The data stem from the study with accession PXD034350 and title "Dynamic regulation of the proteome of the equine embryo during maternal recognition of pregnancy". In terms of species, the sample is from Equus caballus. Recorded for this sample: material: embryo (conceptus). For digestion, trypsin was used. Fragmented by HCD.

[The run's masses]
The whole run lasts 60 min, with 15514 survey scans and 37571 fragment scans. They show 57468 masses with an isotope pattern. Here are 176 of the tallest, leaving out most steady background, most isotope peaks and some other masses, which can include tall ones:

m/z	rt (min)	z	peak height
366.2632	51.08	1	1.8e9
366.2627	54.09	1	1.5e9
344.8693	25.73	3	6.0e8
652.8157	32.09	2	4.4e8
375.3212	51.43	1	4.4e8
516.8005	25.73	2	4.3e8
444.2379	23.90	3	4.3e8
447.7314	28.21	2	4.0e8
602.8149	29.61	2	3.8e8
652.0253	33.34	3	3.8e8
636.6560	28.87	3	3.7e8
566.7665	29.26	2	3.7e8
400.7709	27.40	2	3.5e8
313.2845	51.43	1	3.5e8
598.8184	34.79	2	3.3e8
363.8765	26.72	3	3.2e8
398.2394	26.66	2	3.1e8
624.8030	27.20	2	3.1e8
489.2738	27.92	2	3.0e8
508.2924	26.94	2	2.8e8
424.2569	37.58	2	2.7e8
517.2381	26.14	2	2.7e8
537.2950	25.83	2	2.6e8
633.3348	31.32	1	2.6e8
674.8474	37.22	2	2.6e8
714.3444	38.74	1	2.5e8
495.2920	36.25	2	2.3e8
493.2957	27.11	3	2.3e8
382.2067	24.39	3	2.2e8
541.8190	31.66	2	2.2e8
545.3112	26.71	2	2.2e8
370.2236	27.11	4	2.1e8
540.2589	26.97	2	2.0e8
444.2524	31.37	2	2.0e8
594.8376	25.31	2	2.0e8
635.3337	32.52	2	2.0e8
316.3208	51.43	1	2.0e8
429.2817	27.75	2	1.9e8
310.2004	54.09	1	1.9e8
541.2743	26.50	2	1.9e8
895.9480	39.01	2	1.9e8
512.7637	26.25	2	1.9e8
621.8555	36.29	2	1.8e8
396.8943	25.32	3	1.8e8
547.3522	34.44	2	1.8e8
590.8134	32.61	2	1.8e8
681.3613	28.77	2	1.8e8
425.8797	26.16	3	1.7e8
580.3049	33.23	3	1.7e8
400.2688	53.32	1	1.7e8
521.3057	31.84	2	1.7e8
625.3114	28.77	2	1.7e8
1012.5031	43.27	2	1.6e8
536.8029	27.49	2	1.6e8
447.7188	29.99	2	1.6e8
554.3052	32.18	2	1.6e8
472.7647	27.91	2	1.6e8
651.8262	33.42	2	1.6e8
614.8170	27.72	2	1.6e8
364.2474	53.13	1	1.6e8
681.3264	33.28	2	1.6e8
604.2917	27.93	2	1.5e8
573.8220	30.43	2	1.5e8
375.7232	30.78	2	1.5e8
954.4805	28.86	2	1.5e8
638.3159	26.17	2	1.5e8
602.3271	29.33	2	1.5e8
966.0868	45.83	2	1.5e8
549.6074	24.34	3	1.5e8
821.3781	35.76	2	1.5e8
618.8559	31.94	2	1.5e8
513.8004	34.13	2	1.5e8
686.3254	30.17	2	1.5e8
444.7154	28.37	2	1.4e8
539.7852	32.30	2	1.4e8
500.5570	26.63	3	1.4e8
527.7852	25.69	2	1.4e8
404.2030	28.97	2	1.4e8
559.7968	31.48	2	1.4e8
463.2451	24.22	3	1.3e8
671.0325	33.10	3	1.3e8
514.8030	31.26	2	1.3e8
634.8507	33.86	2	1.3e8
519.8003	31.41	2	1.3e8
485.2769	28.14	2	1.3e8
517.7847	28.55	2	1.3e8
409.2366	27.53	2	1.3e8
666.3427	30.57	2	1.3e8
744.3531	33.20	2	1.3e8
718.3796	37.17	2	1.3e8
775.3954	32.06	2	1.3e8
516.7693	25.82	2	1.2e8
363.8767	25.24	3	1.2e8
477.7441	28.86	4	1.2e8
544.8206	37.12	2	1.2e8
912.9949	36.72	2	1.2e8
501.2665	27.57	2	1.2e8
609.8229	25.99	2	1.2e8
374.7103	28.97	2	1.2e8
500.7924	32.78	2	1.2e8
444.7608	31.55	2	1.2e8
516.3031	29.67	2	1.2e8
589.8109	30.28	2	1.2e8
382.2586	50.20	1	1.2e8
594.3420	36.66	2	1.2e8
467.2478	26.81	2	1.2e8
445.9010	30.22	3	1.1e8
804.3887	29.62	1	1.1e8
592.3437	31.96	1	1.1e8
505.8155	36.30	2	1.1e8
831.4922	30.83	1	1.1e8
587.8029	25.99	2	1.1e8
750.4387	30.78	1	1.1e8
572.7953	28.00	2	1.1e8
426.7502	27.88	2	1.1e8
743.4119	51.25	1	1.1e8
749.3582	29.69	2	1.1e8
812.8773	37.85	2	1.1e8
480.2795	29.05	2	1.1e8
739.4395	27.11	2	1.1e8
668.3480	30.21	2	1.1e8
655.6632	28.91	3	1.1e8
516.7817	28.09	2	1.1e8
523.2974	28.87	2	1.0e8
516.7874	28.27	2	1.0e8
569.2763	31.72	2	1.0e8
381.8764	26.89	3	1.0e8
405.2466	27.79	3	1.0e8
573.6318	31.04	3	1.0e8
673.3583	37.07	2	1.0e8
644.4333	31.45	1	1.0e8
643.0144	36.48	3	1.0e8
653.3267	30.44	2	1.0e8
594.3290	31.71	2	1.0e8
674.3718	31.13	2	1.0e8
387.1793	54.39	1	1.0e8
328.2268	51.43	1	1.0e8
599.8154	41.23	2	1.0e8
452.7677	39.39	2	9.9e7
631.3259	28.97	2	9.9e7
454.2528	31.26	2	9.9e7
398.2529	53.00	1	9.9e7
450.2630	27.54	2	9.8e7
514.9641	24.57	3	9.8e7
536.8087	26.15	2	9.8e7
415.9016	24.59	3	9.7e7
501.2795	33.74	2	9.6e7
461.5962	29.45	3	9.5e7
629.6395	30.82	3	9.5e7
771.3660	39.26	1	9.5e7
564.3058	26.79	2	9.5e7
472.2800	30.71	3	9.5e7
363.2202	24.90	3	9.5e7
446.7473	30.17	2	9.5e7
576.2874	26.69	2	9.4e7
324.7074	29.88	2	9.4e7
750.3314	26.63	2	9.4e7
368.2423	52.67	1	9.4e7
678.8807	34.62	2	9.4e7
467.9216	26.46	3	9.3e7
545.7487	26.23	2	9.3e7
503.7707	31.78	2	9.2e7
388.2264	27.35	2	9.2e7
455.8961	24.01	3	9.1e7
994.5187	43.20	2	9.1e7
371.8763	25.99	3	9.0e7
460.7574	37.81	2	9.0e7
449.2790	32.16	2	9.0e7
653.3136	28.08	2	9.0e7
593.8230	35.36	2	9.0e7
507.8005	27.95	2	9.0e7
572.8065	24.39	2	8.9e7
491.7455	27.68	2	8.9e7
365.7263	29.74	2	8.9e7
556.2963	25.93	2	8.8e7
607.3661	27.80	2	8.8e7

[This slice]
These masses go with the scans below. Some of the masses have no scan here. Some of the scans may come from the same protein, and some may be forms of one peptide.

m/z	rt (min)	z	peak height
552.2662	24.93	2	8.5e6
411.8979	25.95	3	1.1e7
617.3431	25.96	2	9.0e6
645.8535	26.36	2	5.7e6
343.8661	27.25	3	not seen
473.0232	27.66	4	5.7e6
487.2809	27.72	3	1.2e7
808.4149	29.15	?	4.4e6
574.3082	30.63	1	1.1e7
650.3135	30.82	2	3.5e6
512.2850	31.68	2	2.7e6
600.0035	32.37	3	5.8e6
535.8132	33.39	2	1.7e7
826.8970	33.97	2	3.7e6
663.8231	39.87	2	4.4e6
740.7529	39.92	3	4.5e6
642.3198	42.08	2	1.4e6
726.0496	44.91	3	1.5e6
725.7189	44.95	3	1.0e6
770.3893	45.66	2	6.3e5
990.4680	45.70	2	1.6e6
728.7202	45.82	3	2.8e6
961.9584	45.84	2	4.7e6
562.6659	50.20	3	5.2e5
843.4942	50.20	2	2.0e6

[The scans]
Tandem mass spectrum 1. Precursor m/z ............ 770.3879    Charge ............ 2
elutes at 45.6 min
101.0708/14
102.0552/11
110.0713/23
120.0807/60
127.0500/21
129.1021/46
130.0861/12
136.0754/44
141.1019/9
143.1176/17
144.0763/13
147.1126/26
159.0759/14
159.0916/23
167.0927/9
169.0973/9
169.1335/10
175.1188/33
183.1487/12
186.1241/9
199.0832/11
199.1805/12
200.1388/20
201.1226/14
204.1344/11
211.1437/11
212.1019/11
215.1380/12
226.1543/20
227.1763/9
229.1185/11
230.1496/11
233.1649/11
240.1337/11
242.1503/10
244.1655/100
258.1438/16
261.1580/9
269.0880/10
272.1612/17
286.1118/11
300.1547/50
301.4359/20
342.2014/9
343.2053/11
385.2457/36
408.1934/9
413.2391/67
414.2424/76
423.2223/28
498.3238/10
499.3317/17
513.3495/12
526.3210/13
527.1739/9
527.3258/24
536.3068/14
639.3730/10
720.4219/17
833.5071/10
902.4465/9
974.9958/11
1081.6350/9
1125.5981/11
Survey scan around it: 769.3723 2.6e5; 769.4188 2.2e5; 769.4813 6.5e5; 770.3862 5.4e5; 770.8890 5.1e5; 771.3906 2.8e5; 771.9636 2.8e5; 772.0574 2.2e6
Proposed peptide: [+57.0215]-NNEEYLALIFEK
Estimated probability: 70%
Competing matches: anything else (prob. 30%)
Protein: Sulfhydryl oxidase (QSOX1, A0A9L0S1K0), if the peptide is right
Matched peaks:
102.06 E immonium
120.08 F immonium
129.10 y1-H2O
130.09 y1-NH3
136.08 Y immonium
144.08 a1
147.11 y1
258.14 y2-H2O
269.09 b2-NH3
286.11 b2
423.22 y3
527.17 b4-NH3
536.31 y4
720.42 y6
833.51 y7
1125.60 y9

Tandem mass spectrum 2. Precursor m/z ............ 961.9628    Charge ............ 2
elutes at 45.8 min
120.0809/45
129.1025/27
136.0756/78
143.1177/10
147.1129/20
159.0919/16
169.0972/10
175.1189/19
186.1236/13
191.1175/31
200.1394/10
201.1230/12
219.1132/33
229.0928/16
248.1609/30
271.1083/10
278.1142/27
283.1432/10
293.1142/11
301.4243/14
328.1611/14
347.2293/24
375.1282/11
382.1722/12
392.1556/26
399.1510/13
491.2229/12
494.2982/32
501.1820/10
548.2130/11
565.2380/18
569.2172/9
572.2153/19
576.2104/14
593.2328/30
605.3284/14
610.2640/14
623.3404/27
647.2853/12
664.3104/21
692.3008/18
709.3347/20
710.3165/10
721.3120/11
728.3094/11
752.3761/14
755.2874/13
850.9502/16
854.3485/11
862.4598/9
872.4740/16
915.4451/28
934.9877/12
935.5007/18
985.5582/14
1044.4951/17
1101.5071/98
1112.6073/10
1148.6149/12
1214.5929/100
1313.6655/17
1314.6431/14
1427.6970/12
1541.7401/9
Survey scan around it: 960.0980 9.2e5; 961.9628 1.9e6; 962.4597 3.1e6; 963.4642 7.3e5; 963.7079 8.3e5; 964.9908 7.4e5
Proposed peptide: AFYNNVLGEYEEFVTK
Estimated probability: 99%
Protein: Ornithine aminotransferase (OAT, A0A3Q2LQ87)
Matched peaks:
120.08 F immonium
129.10 y1-H2O
136.08 Y immonium
147.11 y1
191.12 a2
201.12 int VT
219.11 b2
229.09 int NN
248.16 y2
278.11 int YN
293.11 int EY
328.16 int NNV
347.23 y3
382.17 b3
392.16 int YNN
491.22 int YNNV
494.30 y4
593.23 b5-NH3
605.33 y5-H2O
610.26 b5
623.34 y5
692.30 b6-NH3
709.33 b6
752.38 y6
915.45 y7
1044.50 y8
1101.51 y9
1214.59 y10
1313.67 y11
1427.70 y12
1541.74 y13

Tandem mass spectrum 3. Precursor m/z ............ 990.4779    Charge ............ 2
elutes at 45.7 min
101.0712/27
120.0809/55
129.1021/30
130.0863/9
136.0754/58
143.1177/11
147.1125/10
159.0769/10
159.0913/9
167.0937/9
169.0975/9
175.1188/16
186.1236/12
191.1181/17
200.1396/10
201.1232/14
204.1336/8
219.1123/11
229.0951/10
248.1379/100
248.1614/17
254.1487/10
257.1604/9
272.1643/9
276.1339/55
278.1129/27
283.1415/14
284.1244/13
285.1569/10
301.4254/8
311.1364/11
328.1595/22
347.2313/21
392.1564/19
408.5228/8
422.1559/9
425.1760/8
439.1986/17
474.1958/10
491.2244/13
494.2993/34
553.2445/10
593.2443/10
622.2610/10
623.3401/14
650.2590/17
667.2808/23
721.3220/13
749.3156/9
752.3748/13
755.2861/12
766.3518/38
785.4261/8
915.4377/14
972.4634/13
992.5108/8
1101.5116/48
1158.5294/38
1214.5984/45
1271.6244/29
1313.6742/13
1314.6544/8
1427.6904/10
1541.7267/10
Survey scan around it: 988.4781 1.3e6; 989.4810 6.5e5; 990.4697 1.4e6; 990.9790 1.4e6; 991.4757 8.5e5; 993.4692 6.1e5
Against scan 2, this peptide measures about 57.03 Da heavier. The peaks in common include that scan's y5, y6, y7, y9, y10, y11, y12 and y13. Shifted by that mass: scan 2's b3 to 439.20, b5 to 667.28, b6 to 766.35.
Proposed peptide: [+57.0215]-AFYNNVLGEYEEFVTK
Estimated probability: 60%
Competing matches: anything else (prob. 40%)
Protein: Ornithine aminotransferase (OAT, A0A3Q2LQ87), if the peptide is right
Matched peaks:
101.07 a1
120.08 F immonium
129.10 y1-H2O
130.09 y1-NH3
136.08 Y immonium
147.11 y1
201.12 int VT
229.10 int NN
248.14 a2
248.16 y2
276.13 b2
278.11 int YN
283.14 int FY-CO
311.14 int FY
328.16 int NNV
347.23 y3
392.16 int YNN
422.16 int EYE
439.20 b3
491.22 int YNNV
494.30 y4
553.24 b4
623.34 y5
650.26 b5-NH3
667.28 b5
749.32 b6-NH3
752.37 y6
766.35 b6
915.44 y7
1101.51 y9
1214.60 y10
1313.67 y11
1427.69 y12
1541.73 y13

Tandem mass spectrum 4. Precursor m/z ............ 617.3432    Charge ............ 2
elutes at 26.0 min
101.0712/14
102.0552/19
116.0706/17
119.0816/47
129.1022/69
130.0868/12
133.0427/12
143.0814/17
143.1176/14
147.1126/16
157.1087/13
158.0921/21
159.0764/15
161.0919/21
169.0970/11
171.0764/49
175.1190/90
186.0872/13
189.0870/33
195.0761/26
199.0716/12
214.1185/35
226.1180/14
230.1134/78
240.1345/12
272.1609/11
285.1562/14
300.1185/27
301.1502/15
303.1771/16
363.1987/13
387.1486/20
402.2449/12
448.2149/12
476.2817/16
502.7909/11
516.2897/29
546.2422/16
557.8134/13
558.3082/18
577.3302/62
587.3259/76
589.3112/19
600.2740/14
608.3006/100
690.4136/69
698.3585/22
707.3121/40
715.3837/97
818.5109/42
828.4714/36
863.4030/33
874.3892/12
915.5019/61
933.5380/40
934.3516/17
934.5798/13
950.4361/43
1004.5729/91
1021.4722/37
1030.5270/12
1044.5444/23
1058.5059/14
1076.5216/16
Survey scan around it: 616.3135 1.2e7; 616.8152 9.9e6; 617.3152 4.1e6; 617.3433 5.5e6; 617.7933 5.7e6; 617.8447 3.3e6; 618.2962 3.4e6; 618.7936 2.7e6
Proposed peptide: TQADKLTLTSR
Estimated probability: 99%
Protein: Ornithine aminotransferase (OAT, A0A3Q2LQ87)
Matched peaks:
101.07 Q immonium
157.11 y1-H2O
158.09 y1-NH3
175.12 y1
230.11 b2
301.15 b3
363.20 y3
476.28 y4
502.79 y9(2+)
557.81 y10-H2O(2+)
558.31 y10-NH3(2+)
577.33 y5
690.41 y6
818.51 y7
933.54 y8
1004.57 y9

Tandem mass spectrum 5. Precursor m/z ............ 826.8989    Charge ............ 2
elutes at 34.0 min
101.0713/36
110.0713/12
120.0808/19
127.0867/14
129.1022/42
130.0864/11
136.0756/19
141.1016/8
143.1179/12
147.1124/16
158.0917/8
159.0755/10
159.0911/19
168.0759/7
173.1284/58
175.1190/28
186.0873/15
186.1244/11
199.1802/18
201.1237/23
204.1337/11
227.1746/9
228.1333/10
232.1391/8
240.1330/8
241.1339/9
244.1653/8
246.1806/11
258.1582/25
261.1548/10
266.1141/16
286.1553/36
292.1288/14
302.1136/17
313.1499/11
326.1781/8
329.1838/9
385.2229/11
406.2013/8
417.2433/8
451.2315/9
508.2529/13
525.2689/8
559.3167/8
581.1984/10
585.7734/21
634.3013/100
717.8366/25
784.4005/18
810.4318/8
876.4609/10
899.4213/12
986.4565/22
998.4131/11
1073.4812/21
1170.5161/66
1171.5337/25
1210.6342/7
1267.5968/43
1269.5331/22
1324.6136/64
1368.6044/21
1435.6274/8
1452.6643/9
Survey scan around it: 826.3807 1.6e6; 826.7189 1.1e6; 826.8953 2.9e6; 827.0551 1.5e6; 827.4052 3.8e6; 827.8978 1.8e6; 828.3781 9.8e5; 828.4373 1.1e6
Proposed peptide: TVQGPPSSDYIFE[+57.0215]R
Estimated probability: 70%
Competing matches: anything else (prob. 30%)
Protein: Ornithine aminotransferase (OAT, A0A3Q2LQ87), if the peptide is right
Matched peaks:
101.07 Q immonium
120.08 F immonium
136.08 Y immonium
158.09 y1-NH3
173.13 a2
175.12 y1
186.09 int QG
201.12 b2
228.13 int VQ
329.18 b3
508.25 y3
585.77 y9(2+)
634.30 y10(2+)
717.84 y12-H2O(2+)
784.40 y5
899.42 y6
986.46 y7
1073.48 y8
1267.60 y10
1324.61 y11
1435.63 y12-NH3
1452.66 y12

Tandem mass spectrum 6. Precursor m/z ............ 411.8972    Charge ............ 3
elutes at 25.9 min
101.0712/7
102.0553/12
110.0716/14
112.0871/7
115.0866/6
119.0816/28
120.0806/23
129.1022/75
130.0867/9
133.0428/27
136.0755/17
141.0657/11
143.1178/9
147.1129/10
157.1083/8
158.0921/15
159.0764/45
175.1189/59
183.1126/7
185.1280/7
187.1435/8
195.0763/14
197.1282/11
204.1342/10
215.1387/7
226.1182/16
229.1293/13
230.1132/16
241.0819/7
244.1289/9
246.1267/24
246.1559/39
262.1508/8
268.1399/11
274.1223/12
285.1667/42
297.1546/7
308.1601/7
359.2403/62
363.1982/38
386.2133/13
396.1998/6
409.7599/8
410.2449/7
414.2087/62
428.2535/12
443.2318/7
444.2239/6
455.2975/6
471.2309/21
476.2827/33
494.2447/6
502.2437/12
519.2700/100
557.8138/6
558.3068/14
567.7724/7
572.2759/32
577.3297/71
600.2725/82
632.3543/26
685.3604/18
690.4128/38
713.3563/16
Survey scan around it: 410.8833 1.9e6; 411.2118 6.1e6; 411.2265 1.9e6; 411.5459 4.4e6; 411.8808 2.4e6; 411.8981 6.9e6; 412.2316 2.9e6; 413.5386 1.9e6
Same neutral mass as scan 4, at another charge and at about the same time. Shared peaks include that scan's b2, y1, y3, y4, y5 and y6.
Proposed peptide: TQADKLTLTSR
Estimated probability: 99%
Protein: Ornithine aminotransferase (OAT, A0A3Q2LQ87)
Matched peaks:
101.07 Q immonium
112.09 R-NH3 immonium
157.11 y1-H2O
158.09 y1-NH3
175.12 y1
230.11 b2
262.15 y2
363.20 y3
409.76 y7(2+)
476.28 y4
557.81 y10-H2O(2+)
558.31 y10-NH3(2+)
577.33 y5
690.41 y6

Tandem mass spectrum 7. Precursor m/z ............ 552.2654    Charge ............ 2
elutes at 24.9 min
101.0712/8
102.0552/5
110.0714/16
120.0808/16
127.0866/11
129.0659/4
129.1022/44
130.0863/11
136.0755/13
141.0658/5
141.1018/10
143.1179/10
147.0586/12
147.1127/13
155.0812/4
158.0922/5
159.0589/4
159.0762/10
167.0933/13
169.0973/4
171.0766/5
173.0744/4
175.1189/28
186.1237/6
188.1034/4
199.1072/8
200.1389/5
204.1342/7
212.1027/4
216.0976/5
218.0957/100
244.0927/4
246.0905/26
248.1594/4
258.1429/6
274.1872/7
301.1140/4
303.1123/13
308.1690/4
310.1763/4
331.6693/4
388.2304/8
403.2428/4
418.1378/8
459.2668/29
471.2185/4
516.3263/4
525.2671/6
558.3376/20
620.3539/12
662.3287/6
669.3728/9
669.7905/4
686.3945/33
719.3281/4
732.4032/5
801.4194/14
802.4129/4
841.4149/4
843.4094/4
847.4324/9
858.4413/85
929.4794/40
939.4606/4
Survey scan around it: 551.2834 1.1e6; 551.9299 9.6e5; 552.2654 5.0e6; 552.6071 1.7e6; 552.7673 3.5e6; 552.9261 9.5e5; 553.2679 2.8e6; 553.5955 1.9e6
Proposed peptide: [+43.0058]-MAGDQVANVR
Estimated probability: 85%
Competing matches: anything else (prob. 15%)
Protein: Protein phosphatase 2 scaffold subunit Abeta (PPP2R1B, A0A3Q2I7U7)
Matched peaks:
101.07 Q immonium
129.07 int AG
147.06 a1
158.09 y1-NH3
175.12 y1
216.10 int DQ-CO
218.10 a2
244.09 int DQ
246.09 b2
274.19 y2
301.11 int GDQ
303.11 b3
388.23 y3
418.14 b4
459.27 y4
558.34 y5
669.37 y6-NH3
686.39 y6
801.42 y7
841.41 y8-NH3
858.44 y8
929.48 y9

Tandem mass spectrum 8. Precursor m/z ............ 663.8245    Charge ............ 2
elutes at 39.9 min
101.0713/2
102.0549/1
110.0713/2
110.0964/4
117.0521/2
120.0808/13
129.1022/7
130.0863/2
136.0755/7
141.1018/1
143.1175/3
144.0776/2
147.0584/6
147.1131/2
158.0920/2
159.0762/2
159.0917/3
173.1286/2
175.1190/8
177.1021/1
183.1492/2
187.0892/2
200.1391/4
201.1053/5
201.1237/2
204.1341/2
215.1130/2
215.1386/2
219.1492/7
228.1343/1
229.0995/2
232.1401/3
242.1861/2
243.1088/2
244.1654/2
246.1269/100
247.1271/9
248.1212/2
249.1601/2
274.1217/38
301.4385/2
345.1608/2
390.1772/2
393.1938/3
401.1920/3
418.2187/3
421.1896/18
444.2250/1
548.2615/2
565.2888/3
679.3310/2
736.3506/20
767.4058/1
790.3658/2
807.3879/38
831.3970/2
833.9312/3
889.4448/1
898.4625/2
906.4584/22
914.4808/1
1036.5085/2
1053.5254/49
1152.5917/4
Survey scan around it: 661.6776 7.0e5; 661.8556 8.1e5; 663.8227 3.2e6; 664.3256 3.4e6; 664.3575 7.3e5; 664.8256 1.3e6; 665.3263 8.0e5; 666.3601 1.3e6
Proposed peptide: [+43.0058]-MVFVAGNFWGR
Estimated probability: 85%
Competing matches: anything else (prob. 15%)
Protein: Ornithine aminotransferase (OAT, A0A3Q2LQ87)
Matched peaks:
120.08 F immonium
147.06 a1
158.09 y1-NH3
159.09 W immonium
175.12 y1
215.11 y2-NH3
228.13 int VAG
232.14 y2
243.11 int AGN
246.13 a2
274.12 b2
390.18 int AGNF
393.19 a3
401.19 y3-NH3
418.22 y3
421.19 b3
548.26 y4-NH3
565.29 y4
679.33 y5
736.35 y6
790.37 y7-NH3
807.39 y7
906.46 y8
1036.51 y9-NH3
1053.53 y9
1152.59 y10

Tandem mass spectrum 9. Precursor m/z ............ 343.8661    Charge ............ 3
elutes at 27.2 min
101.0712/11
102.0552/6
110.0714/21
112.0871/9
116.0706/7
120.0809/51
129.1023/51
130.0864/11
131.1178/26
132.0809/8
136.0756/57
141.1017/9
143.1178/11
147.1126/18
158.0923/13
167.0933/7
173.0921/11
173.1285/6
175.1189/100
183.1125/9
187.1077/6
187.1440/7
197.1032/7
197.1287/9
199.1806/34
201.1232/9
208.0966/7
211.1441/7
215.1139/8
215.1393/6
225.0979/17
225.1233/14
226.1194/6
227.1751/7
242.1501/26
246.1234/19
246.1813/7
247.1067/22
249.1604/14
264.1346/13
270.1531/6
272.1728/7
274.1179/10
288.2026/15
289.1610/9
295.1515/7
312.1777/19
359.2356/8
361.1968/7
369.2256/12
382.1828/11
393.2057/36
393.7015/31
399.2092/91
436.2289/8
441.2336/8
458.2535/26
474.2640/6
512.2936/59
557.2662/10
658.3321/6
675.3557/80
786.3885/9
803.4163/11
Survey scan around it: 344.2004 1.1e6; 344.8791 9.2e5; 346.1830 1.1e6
Proposed peptide: ILQYISHR
Estimated probability: 99%
Protein: Endoribonuclease LACTB2 (LACTB2, F7AH34)
Matched peaks:
101.07 Q immonium
110.07 H immonium
112.09 R-NH3 immonium
136.08 Y immonium
158.09 y1-NH3
173.13 int IS-CO
175.12 y1
183.11 int IS-H2O
197.10 int SH-CO
199.18 a2
201.12 int IS
225.10 int SH
227.18 b2
242.15 int LQ
295.15 y2-NH3
312.18 y2
382.18 y3-NH3
393.21 y6-H2O(2+)
393.70 y6-NH3(2+)
399.21 y3
512.29 y4
658.33 y5-NH3
675.36 y5
786.39 y6-NH3
803.42 y6

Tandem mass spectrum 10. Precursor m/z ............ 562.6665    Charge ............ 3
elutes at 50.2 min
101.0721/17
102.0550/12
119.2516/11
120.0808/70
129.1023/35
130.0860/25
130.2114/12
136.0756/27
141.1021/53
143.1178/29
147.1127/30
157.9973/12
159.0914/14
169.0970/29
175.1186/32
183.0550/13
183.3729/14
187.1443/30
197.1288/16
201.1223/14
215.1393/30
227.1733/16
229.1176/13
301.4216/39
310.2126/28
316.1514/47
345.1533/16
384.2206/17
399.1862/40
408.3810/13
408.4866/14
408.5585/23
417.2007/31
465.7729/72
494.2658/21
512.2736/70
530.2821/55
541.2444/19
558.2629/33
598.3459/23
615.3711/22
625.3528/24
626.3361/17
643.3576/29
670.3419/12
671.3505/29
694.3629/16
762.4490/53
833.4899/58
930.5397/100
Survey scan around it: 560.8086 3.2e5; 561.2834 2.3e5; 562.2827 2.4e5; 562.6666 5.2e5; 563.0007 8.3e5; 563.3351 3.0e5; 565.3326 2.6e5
Proposed peptide: ITLSDLIPAFQNLLK
Estimated probability: 99%
Protein: Protein phosphatase 2 scaffold subunit Abeta (PPP2R1B, A0A3Q2I7U7)
Matched peaks:
101.07 Q immonium
120.08 F immonium
129.10 y1-H2O
130.09 y1-NH3
141.10 int PA-CO
147.11 y1
169.10 int PA
187.14 y3(2+)
197.13 b2-H2O
201.12 int LS
215.14 b2
227.17 int LI
229.12 int DL
310.21 b3-H2O
316.15 int LSD
417.20 int TLSD
465.77 y8(2+)
512.27 b5-H2O
530.28 b5
558.26 int PAFQN
625.35 b6-H2O
671.35 int PAFQNL
762.45 y6
833.49 y7
930.54 y8

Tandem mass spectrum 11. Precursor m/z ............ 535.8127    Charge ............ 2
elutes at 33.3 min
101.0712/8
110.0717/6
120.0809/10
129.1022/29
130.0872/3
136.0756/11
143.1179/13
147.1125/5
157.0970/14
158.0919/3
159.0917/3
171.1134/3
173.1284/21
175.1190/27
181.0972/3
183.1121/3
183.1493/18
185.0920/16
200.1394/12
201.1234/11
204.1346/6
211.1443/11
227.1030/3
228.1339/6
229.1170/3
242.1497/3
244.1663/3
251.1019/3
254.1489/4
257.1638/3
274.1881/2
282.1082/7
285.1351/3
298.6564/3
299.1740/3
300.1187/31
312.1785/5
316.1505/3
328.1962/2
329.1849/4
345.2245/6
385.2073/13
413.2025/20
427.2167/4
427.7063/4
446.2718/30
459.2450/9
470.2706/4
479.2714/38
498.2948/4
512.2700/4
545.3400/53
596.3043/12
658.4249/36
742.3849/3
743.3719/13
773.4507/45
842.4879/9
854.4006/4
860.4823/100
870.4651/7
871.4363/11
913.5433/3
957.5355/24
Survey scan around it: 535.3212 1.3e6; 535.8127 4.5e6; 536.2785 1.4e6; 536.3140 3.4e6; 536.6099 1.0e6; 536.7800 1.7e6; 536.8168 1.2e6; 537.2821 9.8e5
Proposed peptide: LPSDIVTAVR
Estimated probability: 99%
Protein: Ornithine aminotransferase (OAT, A0A3Q2LQ87)
Matched peaks:
143.12 int AV-CO
157.10 int PS-CO
158.09 y1-NH3
171.11 int AV
173.13 int VT-CO
175.12 y1
183.11 int VT-H2O
183.15 a2
185.09 int PS
201.12 int VT
211.14 b2
229.12 int DI
257.16 y2-NH3
274.19 y2
282.11 int PSD-H2O
300.12 int PSD
316.15 int SDI
328.20 y3-NH3
345.22 y3
385.21 a4
413.20 b4
446.27 y4
470.27 y9-H2O(2+)
479.27 y9(2+)
512.27 int PSDIV
545.34 y5
658.42 y6
773.45 y7
860.48 y8
957.54 y9

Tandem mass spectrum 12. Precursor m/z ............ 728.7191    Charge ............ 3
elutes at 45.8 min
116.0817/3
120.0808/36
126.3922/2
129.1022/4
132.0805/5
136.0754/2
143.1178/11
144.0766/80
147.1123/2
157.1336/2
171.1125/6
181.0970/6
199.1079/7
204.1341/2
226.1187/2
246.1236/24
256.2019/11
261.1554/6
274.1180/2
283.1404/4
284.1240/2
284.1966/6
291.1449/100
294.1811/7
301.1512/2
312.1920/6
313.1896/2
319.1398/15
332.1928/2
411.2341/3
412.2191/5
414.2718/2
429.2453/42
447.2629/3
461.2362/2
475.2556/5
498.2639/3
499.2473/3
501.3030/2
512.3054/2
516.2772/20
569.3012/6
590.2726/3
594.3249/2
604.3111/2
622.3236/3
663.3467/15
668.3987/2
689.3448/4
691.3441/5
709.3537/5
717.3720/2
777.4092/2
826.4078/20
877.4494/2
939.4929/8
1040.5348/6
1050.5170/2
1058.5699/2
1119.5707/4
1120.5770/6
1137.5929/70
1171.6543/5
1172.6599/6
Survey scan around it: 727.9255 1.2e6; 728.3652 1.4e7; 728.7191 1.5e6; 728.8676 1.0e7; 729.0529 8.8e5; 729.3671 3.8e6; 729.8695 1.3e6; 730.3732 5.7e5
Proposed peptide: VAIAALEVLEEENLVENAEK via the M+1 peak
Estimated probability: 65%
Competing matches: anything else (prob. 35%)
Protein: Ornithine aminotransferase (OAT, A0A3Q2LQ87), if the peptide is right
Matched peaks:
129.10 y1-H2O
143.12 a2
147.11 y1
171.11 b2
256.20 a3
284.20 b3
461.24 y4
590.27 y5
668.40 b7
689.34 y6

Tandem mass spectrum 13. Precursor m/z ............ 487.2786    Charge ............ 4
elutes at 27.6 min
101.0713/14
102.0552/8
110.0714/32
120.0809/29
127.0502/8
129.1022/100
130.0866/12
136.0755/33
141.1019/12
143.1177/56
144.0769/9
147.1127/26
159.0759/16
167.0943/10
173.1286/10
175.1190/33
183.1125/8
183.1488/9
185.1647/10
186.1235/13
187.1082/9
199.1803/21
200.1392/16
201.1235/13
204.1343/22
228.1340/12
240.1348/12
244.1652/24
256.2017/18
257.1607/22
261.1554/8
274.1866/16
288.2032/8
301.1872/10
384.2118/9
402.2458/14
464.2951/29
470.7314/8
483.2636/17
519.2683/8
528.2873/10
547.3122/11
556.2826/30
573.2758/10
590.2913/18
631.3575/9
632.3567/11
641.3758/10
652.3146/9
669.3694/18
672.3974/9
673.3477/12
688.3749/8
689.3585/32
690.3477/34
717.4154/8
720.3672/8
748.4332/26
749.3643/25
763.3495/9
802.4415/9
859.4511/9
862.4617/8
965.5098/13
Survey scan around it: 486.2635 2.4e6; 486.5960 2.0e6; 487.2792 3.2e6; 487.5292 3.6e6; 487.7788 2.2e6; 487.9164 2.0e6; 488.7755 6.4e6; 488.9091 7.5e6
Proposed peptide: LRDNGLLAKPTH[+57.0215]GDIIR
Estimated probability: 25%
Competing matches: LRDNGLLAKPTHGD[+57.0215]IIR (prob. 15%); anything else (prob. 60%)
The peaks do not settle the modification site.
Protein: Ornithine aminotransferase (OAT, A0A3Q2LQ87), if the peptide is right
Matched peaks (best match):
110.07 H immonium
175.12 y1
288.20 y2
384.21 y6(2+)
483.26 y8(2+)
528.29 a5
547.31 y9(2+)
556.28 b5
641.38 a6
669.37 b6
965.51 y8

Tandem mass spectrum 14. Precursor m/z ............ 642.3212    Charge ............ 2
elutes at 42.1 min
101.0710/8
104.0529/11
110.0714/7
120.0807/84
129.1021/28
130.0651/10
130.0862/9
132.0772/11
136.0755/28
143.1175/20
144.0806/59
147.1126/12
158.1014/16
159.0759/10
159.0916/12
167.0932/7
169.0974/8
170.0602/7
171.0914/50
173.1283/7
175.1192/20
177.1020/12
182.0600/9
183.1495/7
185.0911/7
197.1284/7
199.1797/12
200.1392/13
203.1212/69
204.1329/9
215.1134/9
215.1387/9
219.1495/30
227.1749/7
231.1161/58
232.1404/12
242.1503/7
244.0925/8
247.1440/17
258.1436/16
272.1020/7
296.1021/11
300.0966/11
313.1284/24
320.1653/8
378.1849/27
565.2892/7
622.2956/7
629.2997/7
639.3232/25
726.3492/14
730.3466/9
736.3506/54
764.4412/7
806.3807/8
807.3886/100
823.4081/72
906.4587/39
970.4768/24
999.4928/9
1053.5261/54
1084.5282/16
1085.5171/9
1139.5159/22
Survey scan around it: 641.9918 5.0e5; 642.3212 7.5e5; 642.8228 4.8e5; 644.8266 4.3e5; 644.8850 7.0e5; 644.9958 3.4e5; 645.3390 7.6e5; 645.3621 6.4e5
Against scan 8, the neutral mass is about 43.01 Da lighter. Recurring here: that scan's y1, y2, y4, y6, y7, y8 and y9. Shifted by that mass: that scan's b2 to 231.12, b3 to 378.18.
Proposed peptide: MVFVAGNFWGR
Estimated probability: 99%
Protein: Ornithine aminotransferase (OAT, A0A3Q2LQ87)
Matched peaks:
104.05 M immonium
120.08 F immonium
159.09 W immonium
175.12 y1
203.12 a2
215.11 y2-NH3
219.15 int VF-CO
231.12 b2
232.14 y2
247.14 int VF
378.18 b3
565.29 y4
736.35 y6
807.39 y7
906.46 y8
1053.53 y9

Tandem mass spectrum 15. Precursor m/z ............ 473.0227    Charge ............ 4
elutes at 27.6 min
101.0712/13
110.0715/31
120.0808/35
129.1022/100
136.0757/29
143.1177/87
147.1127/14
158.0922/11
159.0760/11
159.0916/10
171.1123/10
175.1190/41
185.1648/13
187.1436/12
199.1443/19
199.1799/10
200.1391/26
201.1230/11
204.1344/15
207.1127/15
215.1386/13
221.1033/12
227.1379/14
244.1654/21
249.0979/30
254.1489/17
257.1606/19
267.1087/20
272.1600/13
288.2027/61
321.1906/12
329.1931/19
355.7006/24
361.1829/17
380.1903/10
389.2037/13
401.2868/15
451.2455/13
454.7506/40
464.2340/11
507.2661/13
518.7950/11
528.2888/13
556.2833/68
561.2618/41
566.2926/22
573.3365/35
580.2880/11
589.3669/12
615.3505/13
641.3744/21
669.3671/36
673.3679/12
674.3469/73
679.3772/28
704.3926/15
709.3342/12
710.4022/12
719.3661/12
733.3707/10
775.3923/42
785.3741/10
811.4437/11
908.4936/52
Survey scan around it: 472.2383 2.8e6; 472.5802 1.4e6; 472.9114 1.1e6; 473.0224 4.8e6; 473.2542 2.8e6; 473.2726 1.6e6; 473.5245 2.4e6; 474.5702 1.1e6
Proposed peptide: LRDNGLLAKPTHGDIIR
Estimated probability: 99%
Protein: Ornithine aminotransferase (OAT, A0A3Q2LQ87)
Matched peaks:
110.07 H immonium
158.09 y1-NH3
175.12 y1
288.20 y2
355.70 y6(2+)
401.29 y3
454.75 y8(2+)
518.80 y9(2+)
528.29 a5
556.28 b5
573.34 y5
641.37 a6
669.37 b6
811.44 y7
908.49 y8

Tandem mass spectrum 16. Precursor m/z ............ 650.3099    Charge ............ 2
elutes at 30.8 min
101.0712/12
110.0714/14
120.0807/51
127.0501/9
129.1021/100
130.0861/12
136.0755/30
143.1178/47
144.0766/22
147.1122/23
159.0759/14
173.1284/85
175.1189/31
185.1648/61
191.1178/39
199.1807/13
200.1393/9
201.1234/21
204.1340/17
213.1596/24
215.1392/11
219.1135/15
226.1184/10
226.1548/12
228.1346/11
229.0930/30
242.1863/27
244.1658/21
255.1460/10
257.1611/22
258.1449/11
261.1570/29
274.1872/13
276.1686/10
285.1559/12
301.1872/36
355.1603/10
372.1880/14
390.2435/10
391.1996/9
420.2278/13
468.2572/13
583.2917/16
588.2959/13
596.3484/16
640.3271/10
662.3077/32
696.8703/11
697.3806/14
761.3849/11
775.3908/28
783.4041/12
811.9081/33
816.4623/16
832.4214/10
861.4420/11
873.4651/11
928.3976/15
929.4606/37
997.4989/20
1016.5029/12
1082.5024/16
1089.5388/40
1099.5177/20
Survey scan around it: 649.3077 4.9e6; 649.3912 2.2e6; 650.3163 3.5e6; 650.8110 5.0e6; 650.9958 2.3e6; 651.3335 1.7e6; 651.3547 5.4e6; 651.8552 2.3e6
Proposed peptide: SISNDTVYC[+57.0215]IK
Estimated probability: 90%
Protein: Endoribonuclease LACTB2 (LACTB2, F7AH34)
Matched peaks:
129.10 y1-H2O
130.09 y1-NH3
136.08 Y immonium
147.11 y1
173.13 a2
201.12 b2
242.19 y2-H2O
420.23 y3
583.29 y4
783.40 y6
1099.52 y9

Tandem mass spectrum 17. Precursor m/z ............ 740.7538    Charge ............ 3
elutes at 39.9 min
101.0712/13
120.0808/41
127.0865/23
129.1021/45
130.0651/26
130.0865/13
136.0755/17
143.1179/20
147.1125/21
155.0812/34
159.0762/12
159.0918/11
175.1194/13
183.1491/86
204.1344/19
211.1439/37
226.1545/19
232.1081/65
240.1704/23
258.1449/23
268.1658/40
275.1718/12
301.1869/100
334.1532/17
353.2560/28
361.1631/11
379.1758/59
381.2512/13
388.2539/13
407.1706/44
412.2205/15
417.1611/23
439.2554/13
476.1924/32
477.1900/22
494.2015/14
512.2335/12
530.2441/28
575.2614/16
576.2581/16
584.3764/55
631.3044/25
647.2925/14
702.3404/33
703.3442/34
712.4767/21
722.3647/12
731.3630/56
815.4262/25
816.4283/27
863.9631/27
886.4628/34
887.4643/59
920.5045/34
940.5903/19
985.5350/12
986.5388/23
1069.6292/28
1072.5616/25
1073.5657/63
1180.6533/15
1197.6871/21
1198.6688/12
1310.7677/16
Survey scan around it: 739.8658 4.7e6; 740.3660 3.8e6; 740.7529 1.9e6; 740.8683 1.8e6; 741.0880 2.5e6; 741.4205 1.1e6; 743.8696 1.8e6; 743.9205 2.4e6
Proposed peptide: IGPILDTEALQEEVKPVLQK
Estimated probability: 98%
Protein: Protein phosphatase 2 scaffold subunit Abeta (PPP2R1B, A0A3Q2I7U7)
Matched peaks:
101.07 Q immonium
129.10 y1-H2O
130.09 y1-NH3
143.12 a2
147.11 y1
240.17 a3
258.14 y2-NH3
268.17 b3
275.17 y2
353.26 a4
381.25 b4
388.25 y3
417.16 int DTEA
439.26 int PILD
584.38 y5
712.48 y6
863.96 y15(2+)
920.50 y16(2+)
940.59 y8
1069.63 y9
1180.65 y10-NH3
1197.69 y10
1310.77 y11

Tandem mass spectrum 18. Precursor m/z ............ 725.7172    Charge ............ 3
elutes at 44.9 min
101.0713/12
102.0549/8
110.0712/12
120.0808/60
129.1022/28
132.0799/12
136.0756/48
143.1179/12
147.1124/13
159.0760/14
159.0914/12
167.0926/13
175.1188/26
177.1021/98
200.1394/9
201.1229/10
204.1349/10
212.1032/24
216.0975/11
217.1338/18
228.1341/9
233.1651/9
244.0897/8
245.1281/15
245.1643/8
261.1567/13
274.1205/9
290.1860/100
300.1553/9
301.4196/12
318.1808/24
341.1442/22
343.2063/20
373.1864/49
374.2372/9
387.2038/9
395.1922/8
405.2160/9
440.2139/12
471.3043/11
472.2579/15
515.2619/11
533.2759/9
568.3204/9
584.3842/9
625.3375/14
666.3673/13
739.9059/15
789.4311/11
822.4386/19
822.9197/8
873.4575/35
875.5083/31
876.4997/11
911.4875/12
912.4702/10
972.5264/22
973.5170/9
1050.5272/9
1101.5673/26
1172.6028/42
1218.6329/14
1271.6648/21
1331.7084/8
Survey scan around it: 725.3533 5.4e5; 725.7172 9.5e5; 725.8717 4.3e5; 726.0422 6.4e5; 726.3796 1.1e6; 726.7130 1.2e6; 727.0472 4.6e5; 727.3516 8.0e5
Proposed peptide: ASPNEVVFLDDIGAYLKPAR
Estimated probability: 99%
Protein: Bifunctional epoxide hydrolase 2 (EPHX2, F7C407)
Matched peaks:
102.05 E immonium
120.08 F immonium
136.08 Y immonium
159.08 b2
175.12 y1
228.13 a3
341.14 int PNE
343.21 y3
440.21 int PNEV
471.30 y4
584.38 y5
666.37 y12(2+)
739.91 y13(2+)
789.43 y14(2+)
875.51 y8
1218.63 y11
1331.71 y12

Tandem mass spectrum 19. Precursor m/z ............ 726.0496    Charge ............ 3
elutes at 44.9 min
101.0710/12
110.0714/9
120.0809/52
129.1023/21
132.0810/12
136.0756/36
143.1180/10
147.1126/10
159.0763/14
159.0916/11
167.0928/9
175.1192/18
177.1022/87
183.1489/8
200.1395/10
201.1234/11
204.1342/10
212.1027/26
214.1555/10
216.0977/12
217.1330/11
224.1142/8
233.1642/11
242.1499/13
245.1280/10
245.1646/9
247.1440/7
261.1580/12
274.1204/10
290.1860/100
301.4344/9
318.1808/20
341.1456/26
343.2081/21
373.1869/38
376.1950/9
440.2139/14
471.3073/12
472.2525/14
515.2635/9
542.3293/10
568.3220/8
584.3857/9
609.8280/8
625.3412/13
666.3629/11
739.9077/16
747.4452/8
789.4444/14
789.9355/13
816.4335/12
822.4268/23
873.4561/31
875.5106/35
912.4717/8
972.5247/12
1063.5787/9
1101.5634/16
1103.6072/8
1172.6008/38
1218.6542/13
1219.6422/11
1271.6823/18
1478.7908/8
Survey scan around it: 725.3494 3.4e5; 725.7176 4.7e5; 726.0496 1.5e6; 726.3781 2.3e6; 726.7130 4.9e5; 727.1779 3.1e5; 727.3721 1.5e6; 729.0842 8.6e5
Proposed peptide: ASPNEVVFLDDIGAYLKPAR via the M+1 peak
Estimated probability: 50%
Competing matches: ASPN[+0.9840]EVVFLDDIGAYLKPAR (prob. 50%)
Either deamidation, or the instrument picked a heavier isotope.
Protein: Bifunctional epoxide hydrolase 2 (EPHX2, F7C407)
Matched peaks (best match):
120.08 F immonium
136.08 Y immonium
159.08 b2
175.12 y1
242.15 int IGA
341.15 int PNE
343.21 y3
440.21 int PNEV
471.31 y4
584.39 y5
609.83 y11(2+)
666.36 y12(2+)
739.91 y13(2+)
747.45 y6
789.44 y14(2+)
875.51 y8
1103.61 y10
1218.65 y11
1478.79 y13

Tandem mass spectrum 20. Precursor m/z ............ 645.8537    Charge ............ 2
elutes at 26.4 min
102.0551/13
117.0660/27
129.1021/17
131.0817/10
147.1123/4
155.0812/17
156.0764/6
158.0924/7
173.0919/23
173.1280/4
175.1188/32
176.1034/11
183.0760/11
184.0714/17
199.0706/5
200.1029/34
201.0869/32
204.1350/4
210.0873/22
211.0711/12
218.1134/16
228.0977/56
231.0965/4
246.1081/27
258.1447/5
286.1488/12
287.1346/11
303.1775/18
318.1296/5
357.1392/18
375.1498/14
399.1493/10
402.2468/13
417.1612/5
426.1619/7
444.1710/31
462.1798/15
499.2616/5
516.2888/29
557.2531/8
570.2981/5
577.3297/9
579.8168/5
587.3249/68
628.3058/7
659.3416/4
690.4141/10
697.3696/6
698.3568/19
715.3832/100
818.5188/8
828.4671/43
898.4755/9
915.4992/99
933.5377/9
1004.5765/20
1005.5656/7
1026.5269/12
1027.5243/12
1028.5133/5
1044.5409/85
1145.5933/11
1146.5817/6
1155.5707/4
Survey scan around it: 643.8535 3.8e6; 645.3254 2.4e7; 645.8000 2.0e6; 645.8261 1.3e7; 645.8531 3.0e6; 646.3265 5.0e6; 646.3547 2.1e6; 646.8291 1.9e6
Proposed peptide: [+57.0215]-TQADKLTLTSR
Estimated probability: 35%
Competing matches: anything else (prob. 65%)
Protein: Ornithine aminotransferase (OAT, A0A3Q2LQ87), if the peptide is right
Matched peaks:
131.08 a1
158.09 y1-NH3
175.12 y1
287.13 b2
577.33 y5
690.41 y6
933.54 y8
1004.58 y9

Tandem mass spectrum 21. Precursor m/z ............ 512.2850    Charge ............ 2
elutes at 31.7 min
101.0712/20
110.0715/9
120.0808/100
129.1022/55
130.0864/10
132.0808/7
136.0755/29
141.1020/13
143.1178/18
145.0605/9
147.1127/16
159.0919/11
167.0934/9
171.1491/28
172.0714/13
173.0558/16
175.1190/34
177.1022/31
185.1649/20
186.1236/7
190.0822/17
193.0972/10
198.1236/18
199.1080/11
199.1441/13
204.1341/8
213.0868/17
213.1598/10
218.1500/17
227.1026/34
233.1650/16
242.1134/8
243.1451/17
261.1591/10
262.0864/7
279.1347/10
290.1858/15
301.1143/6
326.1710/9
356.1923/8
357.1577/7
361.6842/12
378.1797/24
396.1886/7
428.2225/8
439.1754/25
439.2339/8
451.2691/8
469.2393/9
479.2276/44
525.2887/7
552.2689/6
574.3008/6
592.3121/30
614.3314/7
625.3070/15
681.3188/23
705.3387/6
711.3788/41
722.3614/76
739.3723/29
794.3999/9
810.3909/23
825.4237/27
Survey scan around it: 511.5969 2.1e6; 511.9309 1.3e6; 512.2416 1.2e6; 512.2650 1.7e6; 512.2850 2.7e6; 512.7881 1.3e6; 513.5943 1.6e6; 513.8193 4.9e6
Proposed peptide: VVNPYYLR
Estimated probability: 99%
Protein: 5'-AMP-activated protein kinase catalytic subunit alpha-1 (Q2LGG0)
Matched peaks:
136.08 Y immonium
171.15 a2
175.12 y1
199.14 b2
356.19 y5(2+)
451.27 y3
614.33 y4
711.38 y5
825.42 y6

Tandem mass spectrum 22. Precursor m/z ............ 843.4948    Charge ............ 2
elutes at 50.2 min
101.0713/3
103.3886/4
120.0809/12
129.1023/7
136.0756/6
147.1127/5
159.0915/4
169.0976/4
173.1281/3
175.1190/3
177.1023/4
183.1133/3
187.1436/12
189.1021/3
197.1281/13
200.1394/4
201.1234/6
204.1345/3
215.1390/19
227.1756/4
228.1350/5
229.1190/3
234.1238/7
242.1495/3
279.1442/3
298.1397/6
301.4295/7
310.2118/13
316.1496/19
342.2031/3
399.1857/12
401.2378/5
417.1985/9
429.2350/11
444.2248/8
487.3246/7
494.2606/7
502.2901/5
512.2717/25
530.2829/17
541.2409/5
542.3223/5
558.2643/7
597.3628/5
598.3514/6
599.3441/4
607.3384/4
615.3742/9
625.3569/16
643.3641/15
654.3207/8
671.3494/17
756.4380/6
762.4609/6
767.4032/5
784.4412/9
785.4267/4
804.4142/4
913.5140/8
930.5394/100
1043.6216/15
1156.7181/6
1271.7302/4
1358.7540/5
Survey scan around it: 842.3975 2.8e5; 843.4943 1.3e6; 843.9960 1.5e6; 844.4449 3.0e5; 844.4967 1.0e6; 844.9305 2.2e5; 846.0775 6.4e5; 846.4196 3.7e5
Same neutral mass as scan 10, at another charge and at about the same time. The peaks in common include that scan's b2, b5, y1, y6 and y8.
Proposed peptide: ITLSDLIPAFQNLLK
Estimated probability: 99%
Protein: Protein phosphatase 2 scaffold subunit Abeta (PPP2R1B, A0A3Q2I7U7)
Matched peaks:
101.07 Q immonium
120.08 F immonium
129.10 y1-H2O
147.11 y1
169.10 int PA
173.13 int LS-CO
183.11 int LS-H2O
187.14 a2
197.13 b2-H2O
200.14 int NL-CO
201.12 int LS
215.14 b2
227.18 int LI
228.14 int NL
229.12 int DL
298.14 int LSD-H2O
310.21 b3-H2O
316.15 int LSD
342.20 int DLI
417.20 int TLSD
429.24 int LSDL
444.22 int PAFQ
487.32 y4
502.29 a5
512.27 b5-H2O
530.28 b5
558.26 int PAFQN
598.35 y5-NH3
615.37 y5
625.36 b6-H2O
643.36 b6
671.35 int PAFQNL
756.44 b7
762.46 y6
913.51 y8-NH3
930.54 y8
1043.62 y9
1156.72 y10
1271.73 y11
1358.75 y12

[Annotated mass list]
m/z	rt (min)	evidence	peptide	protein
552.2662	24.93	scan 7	[+43.0058]-MAGDQVANVR	PPP2R1B
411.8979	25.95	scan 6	TQADKLTLTSR	OAT
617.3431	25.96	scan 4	TQADKLTLTSR	OAT
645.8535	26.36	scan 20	[+57.0215]-TQADKLTLTSR (only a guess)	OAT, if the peptide is right
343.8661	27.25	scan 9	ILQYISHR	LACTB2
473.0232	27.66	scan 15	LRDNGLLAKPTHGDIIR	OAT
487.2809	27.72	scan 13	LRDNGLLAKPTH[+57.0215]GDIIR (only a guess)	OAT, if the peptide is right
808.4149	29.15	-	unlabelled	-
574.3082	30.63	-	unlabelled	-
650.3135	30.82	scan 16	SISNDTVYC[+57.0215]IK	LACTB2
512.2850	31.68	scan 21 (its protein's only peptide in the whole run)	VVNPYYLR	5'-AMP-activated protein kinase catalytic subunit alpha-1 (Q2LGG0) (rests on one peptide)
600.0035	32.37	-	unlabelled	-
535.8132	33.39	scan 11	LPSDIVTAVR	OAT
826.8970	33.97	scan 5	TVQGPPSSDYIFE[+57.0215]R (uncertain)	OAT, if the peptide is right
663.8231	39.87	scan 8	[+43.0058]-MVFVAGNFWGR	OAT
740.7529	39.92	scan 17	IGPILDTEALQEEVKPVLQK	PPP2R1B
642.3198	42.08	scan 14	MVFVAGNFWGR	OAT
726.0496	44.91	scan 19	ASPNEVVFLDDIGAYLKPAR via the M+1 peak (uncertain)	EPHX2
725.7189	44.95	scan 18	ASPNEVVFLDDIGAYLKPAR	EPHX2
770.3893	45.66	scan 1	[+57.0215]-NNEEYLALIFEK (uncertain)	QSOX1, if the peptide is right
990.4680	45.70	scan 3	[+57.0215]-AFYNNVLGEYEEFVTK (uncertain)	OAT, if the peptide is right
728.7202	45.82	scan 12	VAIAALEVLEEENLVENAEK via the M+1 peak (uncertain)	OAT, if the peptide is right
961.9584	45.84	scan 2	AFYNNVLGEYEEFVTK	OAT
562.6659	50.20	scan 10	ITLSDLIPAFQNLLK	PPP2R1B
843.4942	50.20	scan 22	ITLSDLIPAFQNLLK	PPP2R1B

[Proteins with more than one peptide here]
- Scans 2, 4, 6, 8, 11, 14 and 15: 5 peptides of Ornithine aminotransferase (OAT, A0A3Q2LQ87). These scans cover residues 103-129, 170-180, 363-372 and 397-413 of its 439 residues. Scans 3, 5, 12, 13 and 20 may belong here too.
- Scans 7, 10, 17 and 22: 3 peptides of Protein phosphatase 2 scaffold subunit Abeta (PPP2R1B, A0A3Q2I7U7). These scans cover residues 290-304, 540-549 and 559-578 of its 677 residues.
- Scans 9 and 16: 2 peptides of Endoribonuclease LACTB2 (LACTB2, F7AH34). These scans cover residues 92-102 and 210-217 of its 295 residues.